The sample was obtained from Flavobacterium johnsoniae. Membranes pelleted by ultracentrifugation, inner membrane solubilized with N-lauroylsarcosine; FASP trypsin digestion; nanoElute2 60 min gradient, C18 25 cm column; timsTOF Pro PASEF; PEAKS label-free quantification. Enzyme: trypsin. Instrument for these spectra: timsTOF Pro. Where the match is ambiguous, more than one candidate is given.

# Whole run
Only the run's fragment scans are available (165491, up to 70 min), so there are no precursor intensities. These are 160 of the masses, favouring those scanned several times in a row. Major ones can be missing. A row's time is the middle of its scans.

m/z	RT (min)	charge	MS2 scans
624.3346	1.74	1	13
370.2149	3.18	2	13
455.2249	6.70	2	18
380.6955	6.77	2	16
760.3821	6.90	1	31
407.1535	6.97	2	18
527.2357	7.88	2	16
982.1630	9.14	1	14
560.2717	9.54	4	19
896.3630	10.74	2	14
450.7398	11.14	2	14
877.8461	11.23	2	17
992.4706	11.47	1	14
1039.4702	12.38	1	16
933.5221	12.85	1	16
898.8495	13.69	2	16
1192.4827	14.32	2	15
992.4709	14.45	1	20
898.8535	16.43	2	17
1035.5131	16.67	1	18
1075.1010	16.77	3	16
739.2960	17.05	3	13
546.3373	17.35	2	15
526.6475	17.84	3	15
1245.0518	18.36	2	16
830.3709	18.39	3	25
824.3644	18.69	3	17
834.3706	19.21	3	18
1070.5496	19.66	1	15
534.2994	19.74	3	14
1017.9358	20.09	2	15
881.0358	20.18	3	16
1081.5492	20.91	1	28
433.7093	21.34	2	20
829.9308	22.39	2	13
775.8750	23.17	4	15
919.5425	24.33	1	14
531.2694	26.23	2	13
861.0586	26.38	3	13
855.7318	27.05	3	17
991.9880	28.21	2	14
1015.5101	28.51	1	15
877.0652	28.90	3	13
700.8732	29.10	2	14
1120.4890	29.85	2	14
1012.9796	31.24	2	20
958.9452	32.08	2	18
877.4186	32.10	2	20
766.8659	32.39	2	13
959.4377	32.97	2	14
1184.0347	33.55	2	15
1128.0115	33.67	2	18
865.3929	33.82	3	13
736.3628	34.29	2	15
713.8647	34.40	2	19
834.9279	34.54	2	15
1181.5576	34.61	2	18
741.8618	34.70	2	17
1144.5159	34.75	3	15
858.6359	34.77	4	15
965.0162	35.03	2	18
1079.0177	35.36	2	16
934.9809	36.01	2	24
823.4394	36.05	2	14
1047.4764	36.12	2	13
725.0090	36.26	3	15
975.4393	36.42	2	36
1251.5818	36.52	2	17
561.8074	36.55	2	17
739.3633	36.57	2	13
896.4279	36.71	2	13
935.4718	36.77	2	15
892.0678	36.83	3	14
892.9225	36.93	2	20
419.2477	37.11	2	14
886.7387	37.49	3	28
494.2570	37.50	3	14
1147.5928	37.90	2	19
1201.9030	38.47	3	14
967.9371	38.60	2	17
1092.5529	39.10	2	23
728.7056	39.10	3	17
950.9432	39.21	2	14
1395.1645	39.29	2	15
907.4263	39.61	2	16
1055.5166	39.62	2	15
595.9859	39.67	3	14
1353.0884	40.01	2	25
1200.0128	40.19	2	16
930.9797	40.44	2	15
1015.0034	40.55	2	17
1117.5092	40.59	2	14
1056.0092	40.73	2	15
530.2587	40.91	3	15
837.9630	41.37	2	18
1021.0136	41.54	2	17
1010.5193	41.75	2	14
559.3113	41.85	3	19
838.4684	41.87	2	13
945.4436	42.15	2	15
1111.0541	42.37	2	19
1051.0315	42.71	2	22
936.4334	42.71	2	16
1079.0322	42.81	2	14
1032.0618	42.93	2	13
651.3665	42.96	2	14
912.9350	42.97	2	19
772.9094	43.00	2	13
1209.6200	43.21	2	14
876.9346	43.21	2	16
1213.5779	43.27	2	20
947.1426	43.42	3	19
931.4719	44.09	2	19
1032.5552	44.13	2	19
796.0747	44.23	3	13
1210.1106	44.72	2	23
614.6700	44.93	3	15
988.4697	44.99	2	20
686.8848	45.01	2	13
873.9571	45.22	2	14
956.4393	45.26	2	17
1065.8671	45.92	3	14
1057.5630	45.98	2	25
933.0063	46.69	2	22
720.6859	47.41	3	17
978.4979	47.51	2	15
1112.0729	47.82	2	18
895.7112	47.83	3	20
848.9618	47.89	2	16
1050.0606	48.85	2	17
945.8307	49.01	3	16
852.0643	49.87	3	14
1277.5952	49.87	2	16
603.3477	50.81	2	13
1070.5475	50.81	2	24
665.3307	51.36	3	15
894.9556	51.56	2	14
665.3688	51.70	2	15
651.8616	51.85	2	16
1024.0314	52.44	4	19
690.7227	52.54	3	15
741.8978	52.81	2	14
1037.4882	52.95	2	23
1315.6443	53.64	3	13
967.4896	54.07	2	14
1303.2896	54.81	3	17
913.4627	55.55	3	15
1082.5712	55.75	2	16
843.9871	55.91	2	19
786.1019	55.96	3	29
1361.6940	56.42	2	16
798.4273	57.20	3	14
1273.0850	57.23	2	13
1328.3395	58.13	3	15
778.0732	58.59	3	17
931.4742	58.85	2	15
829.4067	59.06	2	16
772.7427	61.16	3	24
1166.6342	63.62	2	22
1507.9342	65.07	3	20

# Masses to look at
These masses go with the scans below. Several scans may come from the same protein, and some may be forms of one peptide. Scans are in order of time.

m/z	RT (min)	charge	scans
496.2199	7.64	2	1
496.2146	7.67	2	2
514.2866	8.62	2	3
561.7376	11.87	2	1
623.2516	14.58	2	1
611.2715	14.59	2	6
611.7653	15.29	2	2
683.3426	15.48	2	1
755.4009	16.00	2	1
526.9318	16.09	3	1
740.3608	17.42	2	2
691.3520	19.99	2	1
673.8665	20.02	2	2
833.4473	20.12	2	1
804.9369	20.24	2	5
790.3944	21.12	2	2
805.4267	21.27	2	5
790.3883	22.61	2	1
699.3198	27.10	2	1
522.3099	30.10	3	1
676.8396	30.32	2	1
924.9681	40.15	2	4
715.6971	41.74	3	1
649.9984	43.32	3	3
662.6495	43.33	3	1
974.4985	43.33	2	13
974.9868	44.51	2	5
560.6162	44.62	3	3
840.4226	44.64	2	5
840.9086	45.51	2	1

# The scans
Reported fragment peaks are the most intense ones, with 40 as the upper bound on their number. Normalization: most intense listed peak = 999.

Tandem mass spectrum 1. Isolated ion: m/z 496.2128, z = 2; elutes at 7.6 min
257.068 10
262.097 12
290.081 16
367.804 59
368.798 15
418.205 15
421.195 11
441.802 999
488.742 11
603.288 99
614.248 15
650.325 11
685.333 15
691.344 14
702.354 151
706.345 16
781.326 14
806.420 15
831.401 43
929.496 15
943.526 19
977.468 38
Proposed peptides:
- C[Carbamidomethyl]EVNAENR (near certain)
Source protein: Small ribosomal subunit protein uS9 (rpsI, A0A1M6R974)
Identified fragments: y6 at 702.354, y5 at 603.288, y7 at 831.401, b2 at 290.081, y3 at 418.205, y6-NH3 at 685.333

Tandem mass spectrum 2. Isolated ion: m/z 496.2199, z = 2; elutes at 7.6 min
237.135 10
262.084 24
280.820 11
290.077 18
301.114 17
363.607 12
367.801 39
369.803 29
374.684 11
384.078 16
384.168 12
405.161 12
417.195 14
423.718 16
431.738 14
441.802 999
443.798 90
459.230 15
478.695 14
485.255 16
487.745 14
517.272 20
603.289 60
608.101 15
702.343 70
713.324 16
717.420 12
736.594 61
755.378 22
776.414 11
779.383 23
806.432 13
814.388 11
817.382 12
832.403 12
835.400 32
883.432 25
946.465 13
Proposed peptides:
- C[Carbamidomethyl]EVNAENR (long shot)
Source protein: Small ribosomal subunit protein uS9 (rpsI, A0A1M6R974), if the peptide is right
Identified fragments: y6 at 702.343, y5 at 603.289, a2 at 262.084, b2 at 290.077

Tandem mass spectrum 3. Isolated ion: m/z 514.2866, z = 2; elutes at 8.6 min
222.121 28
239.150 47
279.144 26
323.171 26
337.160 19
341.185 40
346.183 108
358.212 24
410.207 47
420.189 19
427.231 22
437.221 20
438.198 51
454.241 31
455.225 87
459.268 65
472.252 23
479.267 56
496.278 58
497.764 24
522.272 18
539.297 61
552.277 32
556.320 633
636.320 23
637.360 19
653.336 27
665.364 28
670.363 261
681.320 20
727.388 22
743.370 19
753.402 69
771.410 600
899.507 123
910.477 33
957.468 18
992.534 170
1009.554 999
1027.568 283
Proposed peptides: no peptide assigned

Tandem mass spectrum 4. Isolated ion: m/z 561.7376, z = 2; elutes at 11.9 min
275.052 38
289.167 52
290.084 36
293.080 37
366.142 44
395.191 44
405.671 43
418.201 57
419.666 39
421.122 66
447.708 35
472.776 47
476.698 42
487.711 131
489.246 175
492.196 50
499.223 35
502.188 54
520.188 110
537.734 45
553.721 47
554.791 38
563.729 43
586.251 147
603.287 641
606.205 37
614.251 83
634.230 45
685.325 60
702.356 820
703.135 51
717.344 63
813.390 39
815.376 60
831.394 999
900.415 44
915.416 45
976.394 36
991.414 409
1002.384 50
Compared with scan 1, the neutral mass is about 131.05 Da heavier. Shared peaks include scan 1's y3, y5, y6 and y7. Shifted by that mass: scan 1's b2 to 421.122 (b3 here).
Proposed peptides:
- MC[Carbamidomethyl]EVNAENR (near certain)
Source protein: Small ribosomal subunit protein uS9 (rpsI, A0A1M6R974)
Identified fragments: y7 at 831.394, y6 at 702.356, y5 at 603.287, y8 at 991.414, y4 at 489.246, y5-NH3 at 586.251, y8-NH3^2 at 487.711, b4 at 520.188, b3 at 421.122, y6-NH3 at 685.325, y3 at 418.201, b4-H2O at 502.188, y2 at 289.167, a4 at 492.196, b5 at 634.230, y7-H2O at 813.390

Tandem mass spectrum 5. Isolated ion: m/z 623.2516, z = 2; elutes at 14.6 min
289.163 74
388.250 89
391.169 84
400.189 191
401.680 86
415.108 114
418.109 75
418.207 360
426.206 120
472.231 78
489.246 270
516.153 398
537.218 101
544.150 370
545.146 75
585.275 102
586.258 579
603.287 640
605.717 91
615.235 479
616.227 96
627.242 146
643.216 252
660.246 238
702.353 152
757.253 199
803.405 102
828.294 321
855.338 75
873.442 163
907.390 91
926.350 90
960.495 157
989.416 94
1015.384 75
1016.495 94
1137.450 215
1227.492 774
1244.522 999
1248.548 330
Compared with scan 4, the neutral mass is about 123.03 Da heavier. Shared peaks include that scan's y2, y3, y4, y5 and y6. Shifted by that mass: that scan's b3 to 544.150 (b4 here), b4 to 643.216 (b5 here), b5 to 757.253 (b6 here).
Proposed peptides:
- VMC[Carbamidomethyl]EVNAENR with an aluminium ion in place of three protons (+23.958 Da); the site is not settled (very likely)
Source protein: Small ribosomal subunit protein uS9 (rpsI, A0A1M6R974)
Identified fragments: y5 at 603.287, y5-NH3 at 586.258, a4 at 516.153, b4 at 544.150, y3 at 418.207, b7 at 828.294, y4 at 489.246, b5 at 643.216, b6 at 757.253, y3-H2O at 400.189, y6 at 702.353, y5-H2O at 585.275, y7 at 855.338, y8 at 1015.384, y2 at 289.163

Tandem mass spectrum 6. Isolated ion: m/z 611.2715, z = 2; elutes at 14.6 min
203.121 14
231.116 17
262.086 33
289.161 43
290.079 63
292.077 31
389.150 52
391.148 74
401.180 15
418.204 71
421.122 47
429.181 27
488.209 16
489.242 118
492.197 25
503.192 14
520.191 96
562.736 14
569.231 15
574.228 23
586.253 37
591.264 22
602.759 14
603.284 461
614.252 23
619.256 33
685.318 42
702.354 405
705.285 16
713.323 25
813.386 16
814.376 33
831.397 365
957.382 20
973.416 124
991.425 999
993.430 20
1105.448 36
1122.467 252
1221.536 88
Relative to scan 5, the neutral mass is about 23.96 Da lighter. The peaks in common include scan 5's y2, y3, y4, y5 and y6. Shifted by that mass: scan 5's b4 to 520.191, b5 to 619.256, y7 to 831.397, y8 to 991.425.
Proposed peptides:
- VMC[Carbamidomethyl]EVNAENR (near certain)
Source protein: Small ribosomal subunit protein uS9 (rpsI, A0A1M6R974)
Identified fragments: y8 at 991.425, y5 at 603.284, y6 at 702.354, y7 at 831.397, y9 at 1122.467, y8-H2O at 973.416, y4 at 489.242, b4 at 520.191, p at 1221.536, b3 at 391.148, y3 at 418.204, int(C[Carbamidomethyl]E) at 290.079, int(C[Carbamidomethyl]EV) at 389.150, int(MC[Carbamidomethyl]E) at 421.122, y2 at 289.161, y5-NH3 at 586.253, y9-NH3 at 1105.448, int(C[Carbamidomethyl]E-CO) at 262.086, y7-NH3 at 814.376, b5 at 619.256, int(MC[Carbamidomethyl]) at 292.077, a4 at 492.197, a5 at 591.264, b2 at 231.116, y7-H2O at 813.386, y3-NH3 at 401.180, a2 at 203.121, p-NH3^2 at 602.759, int(C[Carbamidomethyl]EVN) at 503.192

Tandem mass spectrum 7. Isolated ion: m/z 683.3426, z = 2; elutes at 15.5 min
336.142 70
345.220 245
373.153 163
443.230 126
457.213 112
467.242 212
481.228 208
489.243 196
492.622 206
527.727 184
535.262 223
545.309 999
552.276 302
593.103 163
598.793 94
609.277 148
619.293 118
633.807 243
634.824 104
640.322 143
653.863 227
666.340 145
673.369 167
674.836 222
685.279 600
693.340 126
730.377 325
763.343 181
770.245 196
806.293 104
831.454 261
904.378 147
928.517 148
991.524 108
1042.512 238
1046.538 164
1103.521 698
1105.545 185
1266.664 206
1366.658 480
Proposed peptides:
- VYGGGTTGQAEAVR (near certain)
Source protein: Small ribosomal subunit protein uS9 (rpsI, A0A1M6R974)
Identified fragments: y5 at 545.309, y7 at 730.377, y12^2 at 552.276, y3 at 345.220, y13^2 at 633.807, p-NH3^2 at 674.836, y6 at 673.369, y11 at 1046.538

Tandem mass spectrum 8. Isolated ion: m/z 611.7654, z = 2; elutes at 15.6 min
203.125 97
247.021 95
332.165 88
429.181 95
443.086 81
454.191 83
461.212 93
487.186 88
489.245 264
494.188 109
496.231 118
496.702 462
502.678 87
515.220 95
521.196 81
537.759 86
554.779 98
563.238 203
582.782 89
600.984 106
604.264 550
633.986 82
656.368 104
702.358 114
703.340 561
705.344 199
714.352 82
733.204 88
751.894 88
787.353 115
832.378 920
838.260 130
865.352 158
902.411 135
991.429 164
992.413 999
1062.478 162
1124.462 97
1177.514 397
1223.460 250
Compared with scan 6, this peptide measures about 0.99 Da heavier. Recurring here: scan 6's y4. Moved by the same mass: that scan's y5 to 604.264, y6 to 703.340, y7 to 832.378, y8 to 992.413.
Proposed peptides:
- VMC[Carbamidomethyl]EVN[Deamidated]AENR (very likely)
Source protein: Small ribosomal subunit protein uS9 (rpsI, A0A1M6R974)
Identified fragments: y8 at 992.413, y7 at 832.378, y6 at 703.340, y5 at 604.264, y8^2 at 496.702, y4 at 489.245, a2 at 203.125

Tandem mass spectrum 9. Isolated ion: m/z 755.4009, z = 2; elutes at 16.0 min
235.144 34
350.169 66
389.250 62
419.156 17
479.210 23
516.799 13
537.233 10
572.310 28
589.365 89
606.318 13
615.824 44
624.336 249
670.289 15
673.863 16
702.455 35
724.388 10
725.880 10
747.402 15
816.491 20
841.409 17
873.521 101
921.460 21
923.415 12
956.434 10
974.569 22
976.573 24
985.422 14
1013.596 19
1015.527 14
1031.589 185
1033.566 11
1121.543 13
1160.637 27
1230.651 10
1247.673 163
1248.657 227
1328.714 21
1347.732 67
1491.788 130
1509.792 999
Proposed peptides:
- YVSEGTGNITVNKK (near certain)
Source protein: Small ribosomal subunit protein uS9 (rpsI, A0A1M6R974)
Identified fragments: p at 1509.792, y12^2 at 624.336, y10 at 1031.589, y12 at 1247.673, y8 at 873.521, y5 at 589.365, b3 at 350.169, y3 at 389.250, y12-NH3^2 at 615.824, y6 at 702.455, a2 at 235.144, y11-NH3^2 at 572.310, y11 at 1160.637, b4 at 479.210, y9 at 974.569, y13-H2O at 1328.714, y7 at 816.491, y13^2 at 673.863, b11 at 1121.543, y12-NH3 at 1230.651

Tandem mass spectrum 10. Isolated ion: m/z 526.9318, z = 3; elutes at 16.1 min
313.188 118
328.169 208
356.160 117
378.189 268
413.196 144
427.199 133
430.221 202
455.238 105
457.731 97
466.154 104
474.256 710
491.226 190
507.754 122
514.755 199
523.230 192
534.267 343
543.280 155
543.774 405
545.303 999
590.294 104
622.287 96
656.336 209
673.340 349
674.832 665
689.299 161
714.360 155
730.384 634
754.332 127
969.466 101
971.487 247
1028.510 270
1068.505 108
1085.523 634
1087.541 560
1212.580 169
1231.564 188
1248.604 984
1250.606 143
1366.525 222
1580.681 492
Proposed peptides:
- VNVYGGGTTGQAEAVR (very likely)
Source protein: Small ribosomal subunit protein uS9 (rpsI, A0A1M6R974)
Identified fragments: y5 at 545.303, y13-H2O at 1248.604, y14-NH3^2 at 674.832, y12-H2O at 1085.523, y7 at 730.384, y11-H2O at 1028.510, y10-H2O at 971.487, y6-NH3 at 656.336, y11-H2O^2 at 514.755, y12-H2O^2 at 543.280, b3 at 313.188, b6 at 590.294, y9-H2O^2 at 457.731

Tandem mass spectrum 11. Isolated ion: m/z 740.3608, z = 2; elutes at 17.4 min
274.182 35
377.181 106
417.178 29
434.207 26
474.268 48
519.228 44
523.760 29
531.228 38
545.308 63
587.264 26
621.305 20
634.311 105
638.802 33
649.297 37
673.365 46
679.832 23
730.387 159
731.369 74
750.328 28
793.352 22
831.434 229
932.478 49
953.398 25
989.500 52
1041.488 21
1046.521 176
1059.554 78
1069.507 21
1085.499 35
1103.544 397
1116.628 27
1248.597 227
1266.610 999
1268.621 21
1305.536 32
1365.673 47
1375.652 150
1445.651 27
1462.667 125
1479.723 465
Relative to scan 7, the neutral mass is about 114.04 Da heavier. Shared peaks include scan 7's y5, y6, y7 and y11.
Proposed peptides:
- NVYGGGTTGQAEAVR (near certain)
Source protein: Small ribosomal subunit protein uS9 (rpsI, A0A1M6R974)
Identified fragments: y13 at 1266.610, p at 1479.723, y12 at 1103.544, y8 at 831.434, y13-H2O at 1248.597, y11 at 1046.521, y7 at 730.387, b3 at 377.181, p-H2O^2 at 731.369, y5 at 545.308, y10 at 989.500, y9 at 932.478, y4 at 474.268, y14 at 1365.673, y6 at 673.365, b6-NH3 at 531.228, b7 at 649.297, y2 at 274.182, b4-NH3 at 417.178, y11^2 at 523.760, b4 at 434.207

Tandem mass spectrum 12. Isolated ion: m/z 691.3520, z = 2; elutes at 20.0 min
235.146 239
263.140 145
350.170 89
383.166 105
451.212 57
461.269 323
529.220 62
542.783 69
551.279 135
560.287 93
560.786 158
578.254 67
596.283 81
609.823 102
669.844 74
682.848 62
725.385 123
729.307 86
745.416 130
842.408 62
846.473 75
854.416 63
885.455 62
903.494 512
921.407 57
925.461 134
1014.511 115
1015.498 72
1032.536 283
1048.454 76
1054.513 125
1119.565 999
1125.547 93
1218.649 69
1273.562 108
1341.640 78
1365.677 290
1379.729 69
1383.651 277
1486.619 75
Relative to scan 9, the neutral mass is about 128.10 Da lighter. The peaks in common include scan 9's b3. Moved by the same mass: that scan's y5 to 461.269 (y4 here), y8 to 745.416 (y7 here), y9 to 846.473 (y8 here), y10 to 903.494 (y9 here), y11 to 1032.536 (y10 here).
Proposed peptides:
- YVSEGTGNITVNK (near certain)
Source protein: Small ribosomal subunit protein uS9 (rpsI, A0A1M6R974)
Identified fragments: y11 at 1119.565, y9 at 903.494, y4 at 461.269, y10 at 1032.536, a2 at 235.146, b2 at 263.140, y11-H2O^2 at 551.279, y7 at 745.416, y10-H2O at 1014.511, y12^2 at 609.823, y11^2 at 560.287, b3 at 350.170, y8 at 846.473, y10-NH3 at 1015.498, y12 at 1218.649, p-NH3^2 at 682.848

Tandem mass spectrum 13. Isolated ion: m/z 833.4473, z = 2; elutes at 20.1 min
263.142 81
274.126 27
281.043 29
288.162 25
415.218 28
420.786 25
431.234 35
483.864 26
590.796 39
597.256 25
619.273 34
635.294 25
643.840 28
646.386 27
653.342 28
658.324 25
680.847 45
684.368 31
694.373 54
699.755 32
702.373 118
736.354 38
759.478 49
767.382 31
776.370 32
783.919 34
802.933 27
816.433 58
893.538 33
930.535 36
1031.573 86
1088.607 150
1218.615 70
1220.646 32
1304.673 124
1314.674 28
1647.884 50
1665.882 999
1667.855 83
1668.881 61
Proposed peptides:
- VYVSEGTGNITVNK[Carbamidomethyl]K (likely)
- VYVSEGTGNITVNKK[Carbamidomethyl] (long shot)
The site of the modification is ambiguous.
Source protein: Small ribosomal subunit protein uS9 (rpsI, A0A1M6R974), if the peptide is right
Identified fragments for the leading candidate: p at 1665.882, y10 at 1088.607, y12 at 1304.673, y13^2 at 702.373, y9 at 1031.573, b2 at 263.142, y6 at 759.478, b7 at 736.354, y8 at 930.535, b4-H2O at 431.234, y14^2 at 783.919, y12-H2O^2 at 643.840, y5 at 646.386, b6 at 635.294

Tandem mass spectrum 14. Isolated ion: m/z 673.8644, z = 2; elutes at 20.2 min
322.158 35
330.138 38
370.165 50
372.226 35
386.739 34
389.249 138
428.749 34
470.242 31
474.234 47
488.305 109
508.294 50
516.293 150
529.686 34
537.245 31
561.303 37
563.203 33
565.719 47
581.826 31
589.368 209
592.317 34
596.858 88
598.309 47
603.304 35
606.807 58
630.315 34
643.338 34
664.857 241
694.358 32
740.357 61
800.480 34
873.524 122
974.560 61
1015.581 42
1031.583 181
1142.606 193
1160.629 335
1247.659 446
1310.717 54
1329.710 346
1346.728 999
Compared with scan 9, this peptide measures about 163.07 Da lighter. Shared peaks include that scan's y3, y5, y8, y9, y10, y11 and y12.
Proposed peptides:
- VSEGTGNITVNKK (near certain)
Source protein: Small ribosomal subunit protein uS9 (rpsI, A0A1M6R974)
Identified fragments: p at 1346.728, y12 at 1247.659, y11 at 1160.629, p-H2O^2 at 664.857, y5 at 589.368, y11-H2O at 1142.606, y10 at 1031.583, y10^2 at 516.293, y3 at 389.249, y8 at 873.524, y9 at 974.560, b8-H2O at 740.357, int(GTGN) at 330.138, y3-NH3 at 372.226, y8-NH3^2 at 428.749

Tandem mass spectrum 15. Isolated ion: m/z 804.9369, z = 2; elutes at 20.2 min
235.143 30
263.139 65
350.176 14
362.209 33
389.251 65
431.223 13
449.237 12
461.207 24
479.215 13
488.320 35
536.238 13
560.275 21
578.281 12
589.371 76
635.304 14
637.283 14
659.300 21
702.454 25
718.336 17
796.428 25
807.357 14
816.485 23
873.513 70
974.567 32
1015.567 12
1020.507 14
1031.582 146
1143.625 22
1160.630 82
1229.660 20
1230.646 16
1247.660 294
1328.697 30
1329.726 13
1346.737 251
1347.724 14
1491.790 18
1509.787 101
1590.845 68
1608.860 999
Against scan 9, this peptide measures about 99.07 Da heavier. Recurring here: scan 9's y5, y6, y7, y8, y9, y10, y11 and y12. Moved by the same mass: that scan's b3 to 449.237 (b4 here), b4 to 578.281 (b5 here).
Proposed peptides:
- VYVSEGTGNITVNKK (near certain)
Source protein: Small ribosomal subunit protein uS9 (rpsI, A0A1M6R974)
Identified fragments: p at 1608.860, y12 at 1247.660, y13 at 1346.737, y10 at 1031.582, y14 at 1509.787, y11 at 1160.630, y5 at 589.371, y8 at 873.513, b2 at 263.139, y3 at 389.251, y4 at 488.320, b3 at 362.209, y9 at 974.567, a2 at 235.143, y13-H2O at 1328.697, y6 at 702.454, p-NH3^2 at 796.428, y7 at 816.485, b5-H2O at 560.275, y12-H2O at 1229.660, y14-H2O at 1491.790, b7-H2O at 718.336, y12-NH3 at 1230.646, b10 at 1020.507, b6 at 635.304, int(YVSE) at 479.215, y13-NH3 at 1329.726, b4-H2O at 431.223, b4 at 449.237, b5 at 578.281

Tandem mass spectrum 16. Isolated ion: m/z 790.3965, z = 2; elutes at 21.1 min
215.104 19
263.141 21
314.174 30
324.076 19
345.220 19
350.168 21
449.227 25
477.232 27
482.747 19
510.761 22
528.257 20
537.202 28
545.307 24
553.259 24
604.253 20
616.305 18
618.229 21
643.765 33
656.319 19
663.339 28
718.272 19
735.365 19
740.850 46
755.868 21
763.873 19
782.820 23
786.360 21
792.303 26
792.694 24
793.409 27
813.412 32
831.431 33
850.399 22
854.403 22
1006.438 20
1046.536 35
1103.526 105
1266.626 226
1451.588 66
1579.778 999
Relative to scan 11, the neutral mass is about 100.07 Da heavier. Recurring here: scan 11's y5, y8, y11, y12 and y13.
Proposed peptides:
- VN[Deamidated]VYGGGTTGQAEAVR (near certain)
Source protein: Small ribosomal subunit protein uS9 (rpsI, A0A1M6R974)
Identified fragments: p at 1579.778, y13 at 1266.626, y12 at 1103.526, y15^2 at 740.850, y11 at 1046.536, y8 at 831.431, y8-H2O at 813.412, b3 at 314.174, b4 at 477.232, y5 at 545.307, b9 at 850.399, y3 at 345.220, b2 at 215.104

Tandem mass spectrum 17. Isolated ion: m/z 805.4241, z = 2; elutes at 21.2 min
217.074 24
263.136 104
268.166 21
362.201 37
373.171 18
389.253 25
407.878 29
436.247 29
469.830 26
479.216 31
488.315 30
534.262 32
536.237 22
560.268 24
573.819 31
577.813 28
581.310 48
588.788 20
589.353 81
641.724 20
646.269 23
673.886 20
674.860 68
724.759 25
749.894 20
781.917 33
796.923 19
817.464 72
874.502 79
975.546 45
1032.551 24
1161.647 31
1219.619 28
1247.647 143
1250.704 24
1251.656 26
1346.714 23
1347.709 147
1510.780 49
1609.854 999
Compared with scan 15, this peptide measures about 0.97 Da heavier. The peaks in common include scan 15's b2, b3, y3 and y4. Shifted by that mass: that scan's y7 to 817.464, y8 to 874.502, y9 to 975.546, y10 to 1032.551, y13 to 1347.709.
Proposed peptides:
- VYVSEGTGN[Deamidated]ITVNKK (very likely)
Source protein: Small ribosomal subunit protein uS9 (rpsI, A0A1M6R974)
Identified fragments: y13 at 1347.709, b2 at 263.136, y8 at 874.502, y7 at 817.464, y14 at 1510.780, y11^2 at 581.310, y9 at 975.546, b3 at 362.201, int(YVSE) at 479.216, y4 at 488.315, y3 at 389.253, b5-H2O at 560.268, y10 at 1032.551, p-NH3^2 at 796.923, int(VSEG) at 373.171

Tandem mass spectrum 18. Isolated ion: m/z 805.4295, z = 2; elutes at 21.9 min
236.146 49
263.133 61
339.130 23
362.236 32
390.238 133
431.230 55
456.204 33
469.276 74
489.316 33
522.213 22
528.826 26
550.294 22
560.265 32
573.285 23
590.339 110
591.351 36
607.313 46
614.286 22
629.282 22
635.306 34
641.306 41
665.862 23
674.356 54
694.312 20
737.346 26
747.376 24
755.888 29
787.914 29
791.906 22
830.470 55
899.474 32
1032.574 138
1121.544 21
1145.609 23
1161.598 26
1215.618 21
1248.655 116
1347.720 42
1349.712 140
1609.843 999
Relative to scan 15, this peptide measures about 0.99 Da heavier. The peaks in common include scan 15's b6. Moved by the same mass: that scan's y3 to 390.238, y10 to 1032.574, y11 to 1161.598, y12 to 1248.655, y13 to 1347.720.
Proposed peptides:
- VYVSEGTGNITVN[Deamidated]KK (very likely)
- VYVSEGTGN[Deamidated]ITVNKK (long shot)
The site of the modification is ambiguous.
Source protein: Small ribosomal subunit protein uS9 (rpsI, A0A1M6R974)
Identified fragments for the leading candidate: p at 1609.843, y10 at 1032.574, y3 at 390.238, y12 at 1248.655, b4-H2O at 431.230, y13^2 at 674.356, a6 at 607.313, y13 at 1347.720, b6 at 635.306, b5-H2O at 560.265, y14^2 at 755.888, y11 at 1161.598, y14-NH3^2 at 747.376, b11 at 1121.544

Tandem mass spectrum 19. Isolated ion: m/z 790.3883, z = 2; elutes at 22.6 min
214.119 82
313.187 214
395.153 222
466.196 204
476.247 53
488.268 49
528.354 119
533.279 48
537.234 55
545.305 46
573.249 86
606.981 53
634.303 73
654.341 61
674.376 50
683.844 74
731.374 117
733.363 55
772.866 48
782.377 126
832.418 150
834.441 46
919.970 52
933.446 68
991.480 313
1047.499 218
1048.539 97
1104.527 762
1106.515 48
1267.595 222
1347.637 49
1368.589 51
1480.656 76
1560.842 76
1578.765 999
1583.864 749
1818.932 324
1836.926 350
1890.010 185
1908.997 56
Against scan 10, this peptide measures about 0.99 Da heavier. The peaks in common include scan 10's b3 and y5. Moved by the same mass: scan 10's y7 to 731.374.
Proposed peptides:
- VNVYGGGTTGQ[Deamidated]AEAVR (very likely)
Source protein: Small ribosomal subunit protein uS9 (rpsI, A0A1M6R974)
Identified fragments: y12 at 1104.527, y13 at 1267.595, y11 at 1047.499, b3 at 313.187, y8 at 832.418, y7 at 731.374, b2 at 214.119, y14^2 at 683.844, y13^2 at 634.303, y9 at 933.446, b4 at 476.247, b12 at 1106.515, b5 at 533.279, y5 at 545.305

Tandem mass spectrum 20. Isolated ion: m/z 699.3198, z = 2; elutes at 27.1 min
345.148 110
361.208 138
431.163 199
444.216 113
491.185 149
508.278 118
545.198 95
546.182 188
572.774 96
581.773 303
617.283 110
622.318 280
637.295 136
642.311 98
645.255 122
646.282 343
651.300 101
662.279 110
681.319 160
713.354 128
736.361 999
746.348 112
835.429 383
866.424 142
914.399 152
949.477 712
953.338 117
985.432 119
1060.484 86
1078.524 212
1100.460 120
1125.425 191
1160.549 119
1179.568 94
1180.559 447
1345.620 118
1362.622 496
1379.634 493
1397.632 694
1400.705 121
Proposed peptides:
- SMTENVNNFDVK (near certain)
Source protein: Small ribosomal subunit protein uS9 (rpsI, A0A1M6R974)
Identified fragments: y6 at 736.361, y8 at 949.477, p at 1397.632, y7 at 835.429, y10-NH3^2 at 581.773, y5 at 622.318, y9 at 1078.524, b4-H2O at 431.163, b5-NH3 at 546.182, int(NNFD) at 491.185, y3 at 361.208, b6-NH3 at 645.255, y4 at 508.278, b6 at 662.279, b5-H2O at 545.198, y10 at 1179.568

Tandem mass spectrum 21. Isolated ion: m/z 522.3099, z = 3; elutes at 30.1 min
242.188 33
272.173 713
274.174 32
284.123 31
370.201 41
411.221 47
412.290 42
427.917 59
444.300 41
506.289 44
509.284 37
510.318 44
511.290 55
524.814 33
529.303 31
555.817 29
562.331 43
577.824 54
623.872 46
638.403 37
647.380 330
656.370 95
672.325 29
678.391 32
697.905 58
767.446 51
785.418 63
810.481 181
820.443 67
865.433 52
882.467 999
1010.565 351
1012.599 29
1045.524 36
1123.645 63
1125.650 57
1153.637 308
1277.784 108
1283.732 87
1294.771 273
Proposed peptides:
- GILKPEGLLTRDPR (toss-up)
Source protein: Small ribosomal subunit protein uS9 (rpsI, A0A1M6R974), if the peptide is right
Identified fragments: y2 at 272.173, b12^2 at 647.380, y10 at 1153.637, y11^3 at 427.917, y12^2 at 697.905, b4 at 412.290, b7-NH3 at 678.391, int(PEG) at 284.123

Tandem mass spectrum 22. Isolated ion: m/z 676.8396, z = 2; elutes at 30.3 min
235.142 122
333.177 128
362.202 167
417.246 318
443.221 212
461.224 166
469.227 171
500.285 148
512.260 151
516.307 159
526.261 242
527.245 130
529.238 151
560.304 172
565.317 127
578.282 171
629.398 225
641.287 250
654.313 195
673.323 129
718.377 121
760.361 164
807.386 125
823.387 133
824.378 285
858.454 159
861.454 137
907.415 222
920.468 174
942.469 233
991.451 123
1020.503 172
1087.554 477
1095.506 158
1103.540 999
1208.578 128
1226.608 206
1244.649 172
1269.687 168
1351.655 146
Against scan 15, this peptide measures about 256.19 Da lighter. Shared peaks include that scan's b3, b5 and b10. Shifted by that mass: that scan's y5 to 333.177 (y3 here), y7 to 560.304 (y5 here), y9 to 718.377 (y7 here).
Proposed peptides:
- VYVSEGTGNITVN (near certain)
Source protein: Small ribosomal subunit protein uS9 (rpsI, A0A1M6R974)
Identified fragments: b11-H2O at 1103.540, b9 at 907.415, y5 at 560.304, b10 at 1020.503, b5 at 578.282, b3 at 362.202, y3 at 333.177, a2 at 235.142, y7 at 718.377

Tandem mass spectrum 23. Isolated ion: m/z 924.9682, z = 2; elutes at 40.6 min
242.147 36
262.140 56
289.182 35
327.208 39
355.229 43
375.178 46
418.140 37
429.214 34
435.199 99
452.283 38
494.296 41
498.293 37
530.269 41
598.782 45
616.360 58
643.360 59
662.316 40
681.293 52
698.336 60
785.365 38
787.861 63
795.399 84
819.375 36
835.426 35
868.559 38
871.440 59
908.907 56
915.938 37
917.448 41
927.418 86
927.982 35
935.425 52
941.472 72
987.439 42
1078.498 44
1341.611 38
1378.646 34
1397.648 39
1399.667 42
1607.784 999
Proposed peptides: unidentified

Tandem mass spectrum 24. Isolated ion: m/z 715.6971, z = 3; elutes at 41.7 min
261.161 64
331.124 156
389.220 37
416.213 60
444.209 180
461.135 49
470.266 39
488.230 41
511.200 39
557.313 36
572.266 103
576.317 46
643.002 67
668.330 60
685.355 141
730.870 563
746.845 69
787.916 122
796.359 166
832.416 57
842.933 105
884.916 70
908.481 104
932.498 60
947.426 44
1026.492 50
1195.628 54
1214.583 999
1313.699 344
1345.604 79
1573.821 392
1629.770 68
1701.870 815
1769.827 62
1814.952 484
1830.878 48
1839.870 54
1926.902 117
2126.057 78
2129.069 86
Proposed peptides:
- SGGEIQLFVPAHLGYGSNGNK (very likely)
Source protein: Peptidyl-prolyl cis-trans isomerase (SAMN05444388_102578, A0A1M5JKE0)
Identified fragments: y12 at 1214.583, y16 at 1701.870, y14^2 at 730.870, y17 at 1814.952, y15 at 1573.821, b5 at 444.209, y8 at 796.359, b4 at 331.124, b7 at 685.355, y16-NH3^2 at 842.933, b6 at 572.266, int(LF) at 261.161, a5 at 416.213, b7-NH3 at 668.330, b8 at 832.416, int(QLF) at 389.220
Likely also present: SESALYFDGFTVDDHGNIR/3 at m/z 715.00, with y9 at 1026.492, y12 at 1345.604, y16 at 1839.870, y17 at 1926.902

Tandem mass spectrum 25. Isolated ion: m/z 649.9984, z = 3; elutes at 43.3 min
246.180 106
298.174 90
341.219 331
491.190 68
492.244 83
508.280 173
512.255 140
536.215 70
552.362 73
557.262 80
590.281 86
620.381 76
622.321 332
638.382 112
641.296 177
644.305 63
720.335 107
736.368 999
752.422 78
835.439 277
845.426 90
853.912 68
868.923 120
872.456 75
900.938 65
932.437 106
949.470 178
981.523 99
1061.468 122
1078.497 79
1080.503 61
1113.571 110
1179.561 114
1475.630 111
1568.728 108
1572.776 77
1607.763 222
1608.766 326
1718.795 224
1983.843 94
Compared with scan 20, this peptide measures about 550.35 Da heavier. The peaks in common include that scan's y4, y5, y6, y7, y8 and y10.
Proposed peptides:
- VLQPLSMTENVNNFDVK (near certain)
Source protein: Small ribosomal subunit protein uS9 (rpsI, A0A1M6R974)
Identified fragments: y6 at 736.368, y5 at 622.321, b3 at 341.219, y14 M+1 at 1608.766, y7 at 835.439, y15-NH3 at 1718.795, y14 at 1607.763, y8 at 949.470, y4 at 508.280, y10 at 1179.561, b6 at 638.382, b10 at 1113.571, y2 at 246.180, y8-NH3 at 932.437, b9-H2O at 981.523, int(PLS) at 298.174, y10^2 at 590.281, y9 at 1078.497, b6-H2O at 620.381, int(NNFD) at 491.190

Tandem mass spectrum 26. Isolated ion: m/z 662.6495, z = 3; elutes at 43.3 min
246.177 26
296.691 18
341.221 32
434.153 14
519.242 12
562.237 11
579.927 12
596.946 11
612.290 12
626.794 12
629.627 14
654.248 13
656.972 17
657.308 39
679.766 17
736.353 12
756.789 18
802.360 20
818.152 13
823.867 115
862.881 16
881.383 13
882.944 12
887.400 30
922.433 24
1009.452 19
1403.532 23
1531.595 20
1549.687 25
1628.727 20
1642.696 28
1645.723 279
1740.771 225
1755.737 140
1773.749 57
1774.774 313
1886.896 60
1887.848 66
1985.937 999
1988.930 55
Proposed peptides:
- VLQPLSMTENVNNFDVK with a calcium ion in place of two protons (+37.947 Da) (unlocalised) (long shot)
Source protein: Small ribosomal subunit protein uS9 (rpsI, A0A1M6R974), if the peptide is right
Identified fragments: p at 1985.937, y14 at 1645.723, b15 at 1740.771, y15-H2O at 1755.737, y16 at 1886.896, y15 at 1773.749, p-NH3^3 M+1 at 657.308, b3 at 341.221, y15^2 at 887.400, y2 at 246.177, p-NH3^3 at 656.972, y16^3 at 629.627, y6 at 736.353

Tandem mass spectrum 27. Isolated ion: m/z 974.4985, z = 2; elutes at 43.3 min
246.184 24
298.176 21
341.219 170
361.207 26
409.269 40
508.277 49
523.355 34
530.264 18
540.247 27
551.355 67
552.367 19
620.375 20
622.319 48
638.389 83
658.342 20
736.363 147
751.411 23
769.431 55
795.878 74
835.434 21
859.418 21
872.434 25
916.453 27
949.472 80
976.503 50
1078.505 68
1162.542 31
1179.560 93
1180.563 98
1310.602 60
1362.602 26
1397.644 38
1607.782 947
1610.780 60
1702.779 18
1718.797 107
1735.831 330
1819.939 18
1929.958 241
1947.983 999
Same neutral mass as scan 25, in a different charge state and at about the same time. Shared peaks include that scan's y4, y5, y6, y7, y8, y9, y10 and y14.
Proposed peptides:
- VLQPLSMTENVNNFDVK (near certain)
Source protein: Small ribosomal subunit protein uS9 (rpsI, A0A1M6R974)
Identified fragments: p at 1947.983, y14 at 1607.782, y15 at 1735.831, b3 at 341.219, y6 at 736.363, y15-NH3 at 1718.797, y10 M+1 at 1180.563, y10 at 1179.560, b6 at 638.389, y8 at 949.472, y14-NH3^2 at 795.878, y9 at 1078.505, b5 at 551.355, y11 at 1310.602, b7 at 769.431, y4 at 508.277, y5 at 622.319, y12 at 1397.644, y10-NH3 at 1162.542, y16-NH3^2 at 916.453, y3 at 361.207, y2 at 246.184, b7-H2O at 751.411, int(PLS) at 298.176, y7 at 835.434, y15-H2O^2 at 859.418, b6-H2O at 620.375, b15 at 1702.779, int(PLSMT) at 530.264

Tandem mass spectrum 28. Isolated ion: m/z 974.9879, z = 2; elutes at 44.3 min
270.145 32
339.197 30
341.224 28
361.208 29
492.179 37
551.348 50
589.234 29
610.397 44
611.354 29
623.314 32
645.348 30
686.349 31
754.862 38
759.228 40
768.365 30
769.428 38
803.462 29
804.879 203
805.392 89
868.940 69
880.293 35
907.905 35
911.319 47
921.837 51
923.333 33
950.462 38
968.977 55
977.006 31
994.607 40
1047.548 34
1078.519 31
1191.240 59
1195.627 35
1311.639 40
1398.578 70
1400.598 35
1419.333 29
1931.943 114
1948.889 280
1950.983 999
Proposed peptides:
- VLQPLSMTENVNN[Deamidated]FDVK (toss-up)
- VLQPLSMTEN[Deamidated]VNNFDVK (long shot)
- VLQPLSMTENVN[Deamidated]NFDVK (long shot)
The site of the modification is ambiguous.
Source protein: Small ribosomal subunit protein uS9 (rpsI, A0A1M6R974), if the peptide is right
Identified fragments for the leading candidate: y14^2 at 804.879, b5 at 551.348, b7 at 769.428, y8 at 950.462, y5 at 623.314, y3 at 361.208, b3 at 341.224

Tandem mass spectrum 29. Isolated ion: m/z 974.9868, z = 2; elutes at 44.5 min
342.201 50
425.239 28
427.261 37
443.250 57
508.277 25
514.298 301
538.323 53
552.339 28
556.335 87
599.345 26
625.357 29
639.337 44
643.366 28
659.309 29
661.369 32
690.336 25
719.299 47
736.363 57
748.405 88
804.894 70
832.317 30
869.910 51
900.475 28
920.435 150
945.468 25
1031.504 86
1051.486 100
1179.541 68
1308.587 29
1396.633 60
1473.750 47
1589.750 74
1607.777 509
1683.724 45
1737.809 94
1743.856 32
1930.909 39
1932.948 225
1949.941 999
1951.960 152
Compared with scan 27, the neutral mass is about 0.98 Da heavier. Shared peaks include that scan's y4, y6 and y14. Shifted by that mass: that scan's b3 to 342.201, b5 to 552.339.
Proposed peptides:
- VLQ[Deamidated]PLSMTENVNNFDVK (likely)
Source protein: Small ribosomal subunit protein uS9 (rpsI, A0A1M6R974), if the peptide is right
Identified fragments: y14 at 1607.777, y14-H2O at 1589.750, y6 at 736.363, b3 at 342.201, int(PLSMTE) at 659.309, b5 at 552.339, y4 at 508.277

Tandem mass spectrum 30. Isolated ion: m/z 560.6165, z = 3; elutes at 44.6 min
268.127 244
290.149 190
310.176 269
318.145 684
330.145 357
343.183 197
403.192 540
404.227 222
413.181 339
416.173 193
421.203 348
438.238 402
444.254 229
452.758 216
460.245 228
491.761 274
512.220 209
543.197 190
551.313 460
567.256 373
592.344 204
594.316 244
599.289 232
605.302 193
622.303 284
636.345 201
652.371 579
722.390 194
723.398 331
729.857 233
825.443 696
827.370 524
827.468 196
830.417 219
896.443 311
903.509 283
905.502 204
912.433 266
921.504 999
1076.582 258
Proposed peptides:
- EFATYFPTATLQYK (very likely)
Source protein: Small ribosomal subunit protein uS9 (rpsI, A0A1M6R974)
Identified fragments: y8 at 921.504, y5 at 652.371, y4 at 551.313, y3 at 438.238, b3-H2O at 330.145, y3-NH3 at 421.203, y6 at 723.398, y8-H2O at 903.509, y2 at 310.176

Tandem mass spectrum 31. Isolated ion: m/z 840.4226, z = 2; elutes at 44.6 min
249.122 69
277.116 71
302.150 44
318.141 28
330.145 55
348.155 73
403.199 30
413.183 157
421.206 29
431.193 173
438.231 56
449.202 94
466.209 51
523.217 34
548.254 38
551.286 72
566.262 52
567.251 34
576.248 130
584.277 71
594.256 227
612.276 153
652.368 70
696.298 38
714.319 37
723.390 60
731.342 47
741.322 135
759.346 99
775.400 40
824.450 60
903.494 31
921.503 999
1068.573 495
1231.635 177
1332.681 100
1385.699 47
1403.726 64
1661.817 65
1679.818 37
The same neutral mass as scan 30, at another charge and at about the same time. The peaks in common include that scan's y3, y5 and y8.
Proposed peptides:
- EFATYFPTATLQYK (near certain)
Source protein: Small ribosomal subunit protein uS9 (rpsI, A0A1M6R974)
Identified fragments: y8 at 921.503, y9 at 1068.573, b5-H2O at 594.256, y10 at 1231.635, b4-H2O at 431.193, b5 at 612.276, b6-H2O at 741.322, y11 at 1332.681, b6 at 759.346, b4 at 449.202, b3 at 348.155, b2 at 277.116, y5 at 652.368, a2 at 249.122, y12 at 1403.726, y7 at 824.450, y3 at 438.231, b3-H2O at 330.145, a6 at 731.342, y12-H2O at 1385.699, y8-H2O at 903.494, y3-NH3 at 421.206

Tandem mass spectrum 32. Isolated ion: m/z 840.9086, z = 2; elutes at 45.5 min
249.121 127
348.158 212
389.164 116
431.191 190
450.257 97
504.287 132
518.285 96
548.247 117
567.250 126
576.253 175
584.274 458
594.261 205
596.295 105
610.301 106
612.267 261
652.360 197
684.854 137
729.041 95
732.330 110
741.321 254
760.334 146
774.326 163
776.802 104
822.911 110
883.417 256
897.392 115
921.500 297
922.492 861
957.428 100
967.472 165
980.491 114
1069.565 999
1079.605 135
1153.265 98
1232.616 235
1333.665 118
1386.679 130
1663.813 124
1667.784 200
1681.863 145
Against scan 31, this peptide measures about 0.97 Da heavier. Shared peaks include that scan's b3 and b5. Shifted by that mass: that scan's y8 to 922.492, y9 to 1069.565, y10 to 1232.616, y11 to 1333.665.
Proposed peptides:
- EFATYFPTATLQ[Deamidated]YK (toss-up)
Source protein: Small ribosomal subunit protein uS9 (rpsI, A0A1M6R974), if the peptide is right
Identified fragments: y9 at 1069.565, y8 at 922.492, a5 at 584.274, b5 at 612.267, b6-H2O at 741.321, y10 at 1232.616, b3 at 348.158, b5-H2O at 594.261, b4-H2O at 431.191, y12-H2O at 1386.679, a2 at 249.121, y11 at 1333.665, b8 at 957.428

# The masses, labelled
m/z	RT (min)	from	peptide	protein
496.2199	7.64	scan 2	C[Carbamidomethyl]EVNAENR (only a guess)	rpsI, if the peptide is right
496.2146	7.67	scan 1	C[Carbamidomethyl]EVNAENR	rpsI
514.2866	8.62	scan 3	unlabelled	-
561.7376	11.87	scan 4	MC[Carbamidomethyl]EVNAENR	rpsI
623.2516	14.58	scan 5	VMC[Carbamidomethyl]EVNAENR with an aluminium ion in place of three protons (+23.958 Da); the site is not settled	rpsI
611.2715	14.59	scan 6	VMC[Carbamidomethyl]EVNAENR	rpsI
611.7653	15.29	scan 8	VMC[Carbamidomethyl]EVN[Deamidated]AENR	rpsI
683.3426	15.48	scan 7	VYGGGTTGQAEAVR	rpsI
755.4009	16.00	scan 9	YVSEGTGNITVNKK	rpsI
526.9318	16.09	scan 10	VNVYGGGTTGQAEAVR	rpsI
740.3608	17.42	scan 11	NVYGGGTTGQAEAVR	rpsI
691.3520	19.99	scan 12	YVSEGTGNITVNK	rpsI
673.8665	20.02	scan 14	VSEGTGNITVNKK	rpsI
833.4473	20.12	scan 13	VYVSEGTGNITVNK[Carbamidomethyl]K (uncertain)	rpsI, if the peptide is right
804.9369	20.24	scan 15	VYVSEGTGNITVNKK	rpsI
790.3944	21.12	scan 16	VN[Deamidated]VYGGGTTGQAEAVR	rpsI
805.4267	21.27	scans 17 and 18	VYVSEGTGN[Deamidated]ITVNKK	rpsI
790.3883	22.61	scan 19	VNVYGGGTTGQ[Deamidated]AEAVR	rpsI
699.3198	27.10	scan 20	SMTENVNNFDVK	rpsI
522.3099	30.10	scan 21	GILKPEGLLTRDPR (uncertain)	rpsI, if the peptide is right
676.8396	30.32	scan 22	VYVSEGTGNITVN	rpsI
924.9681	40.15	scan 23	unlabelled	-
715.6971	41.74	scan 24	SGGEIQLFVPAHLGYGSNGNK	Peptidyl-prolyl cis-trans isomerase (A0A1M5JKE0)
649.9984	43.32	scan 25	VLQPLSMTENVNNFDVK	rpsI
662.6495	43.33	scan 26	VLQPLSMTENVNNFDVK + a calcium ion in place of two protons (+37.947 Da) (site open) (only a guess)	rpsI, if the peptide is right
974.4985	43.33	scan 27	VLQPLSMTENVNNFDVK	rpsI
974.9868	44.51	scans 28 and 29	VLQ[Deamidated]PLSMTENVNNFDVK (uncertain)	rpsI, if the peptide is right
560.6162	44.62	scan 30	EFATYFPTATLQYK	rpsI
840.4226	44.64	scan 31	EFATYFPTATLQYK	rpsI
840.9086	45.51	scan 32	EFATYFPTATLQ[Deamidated]YK (uncertain)	rpsI, if the peptide is right

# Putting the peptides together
- Scans 1, 4, 5, 6, 7, 8, 9, 10, 11, 12, 14, 15, 16, 17, 18, 19, 20, 22, 25, 27, 30 and 31: 14 peptides of Small ribosomal subunit protein uS9 (rpsI, A0A1M6R974). These scans cover residues 17-78 and 84-93 of its 128 residues. Scans 2, 13, 21, 26, 28, 29 and 32 may belong here too.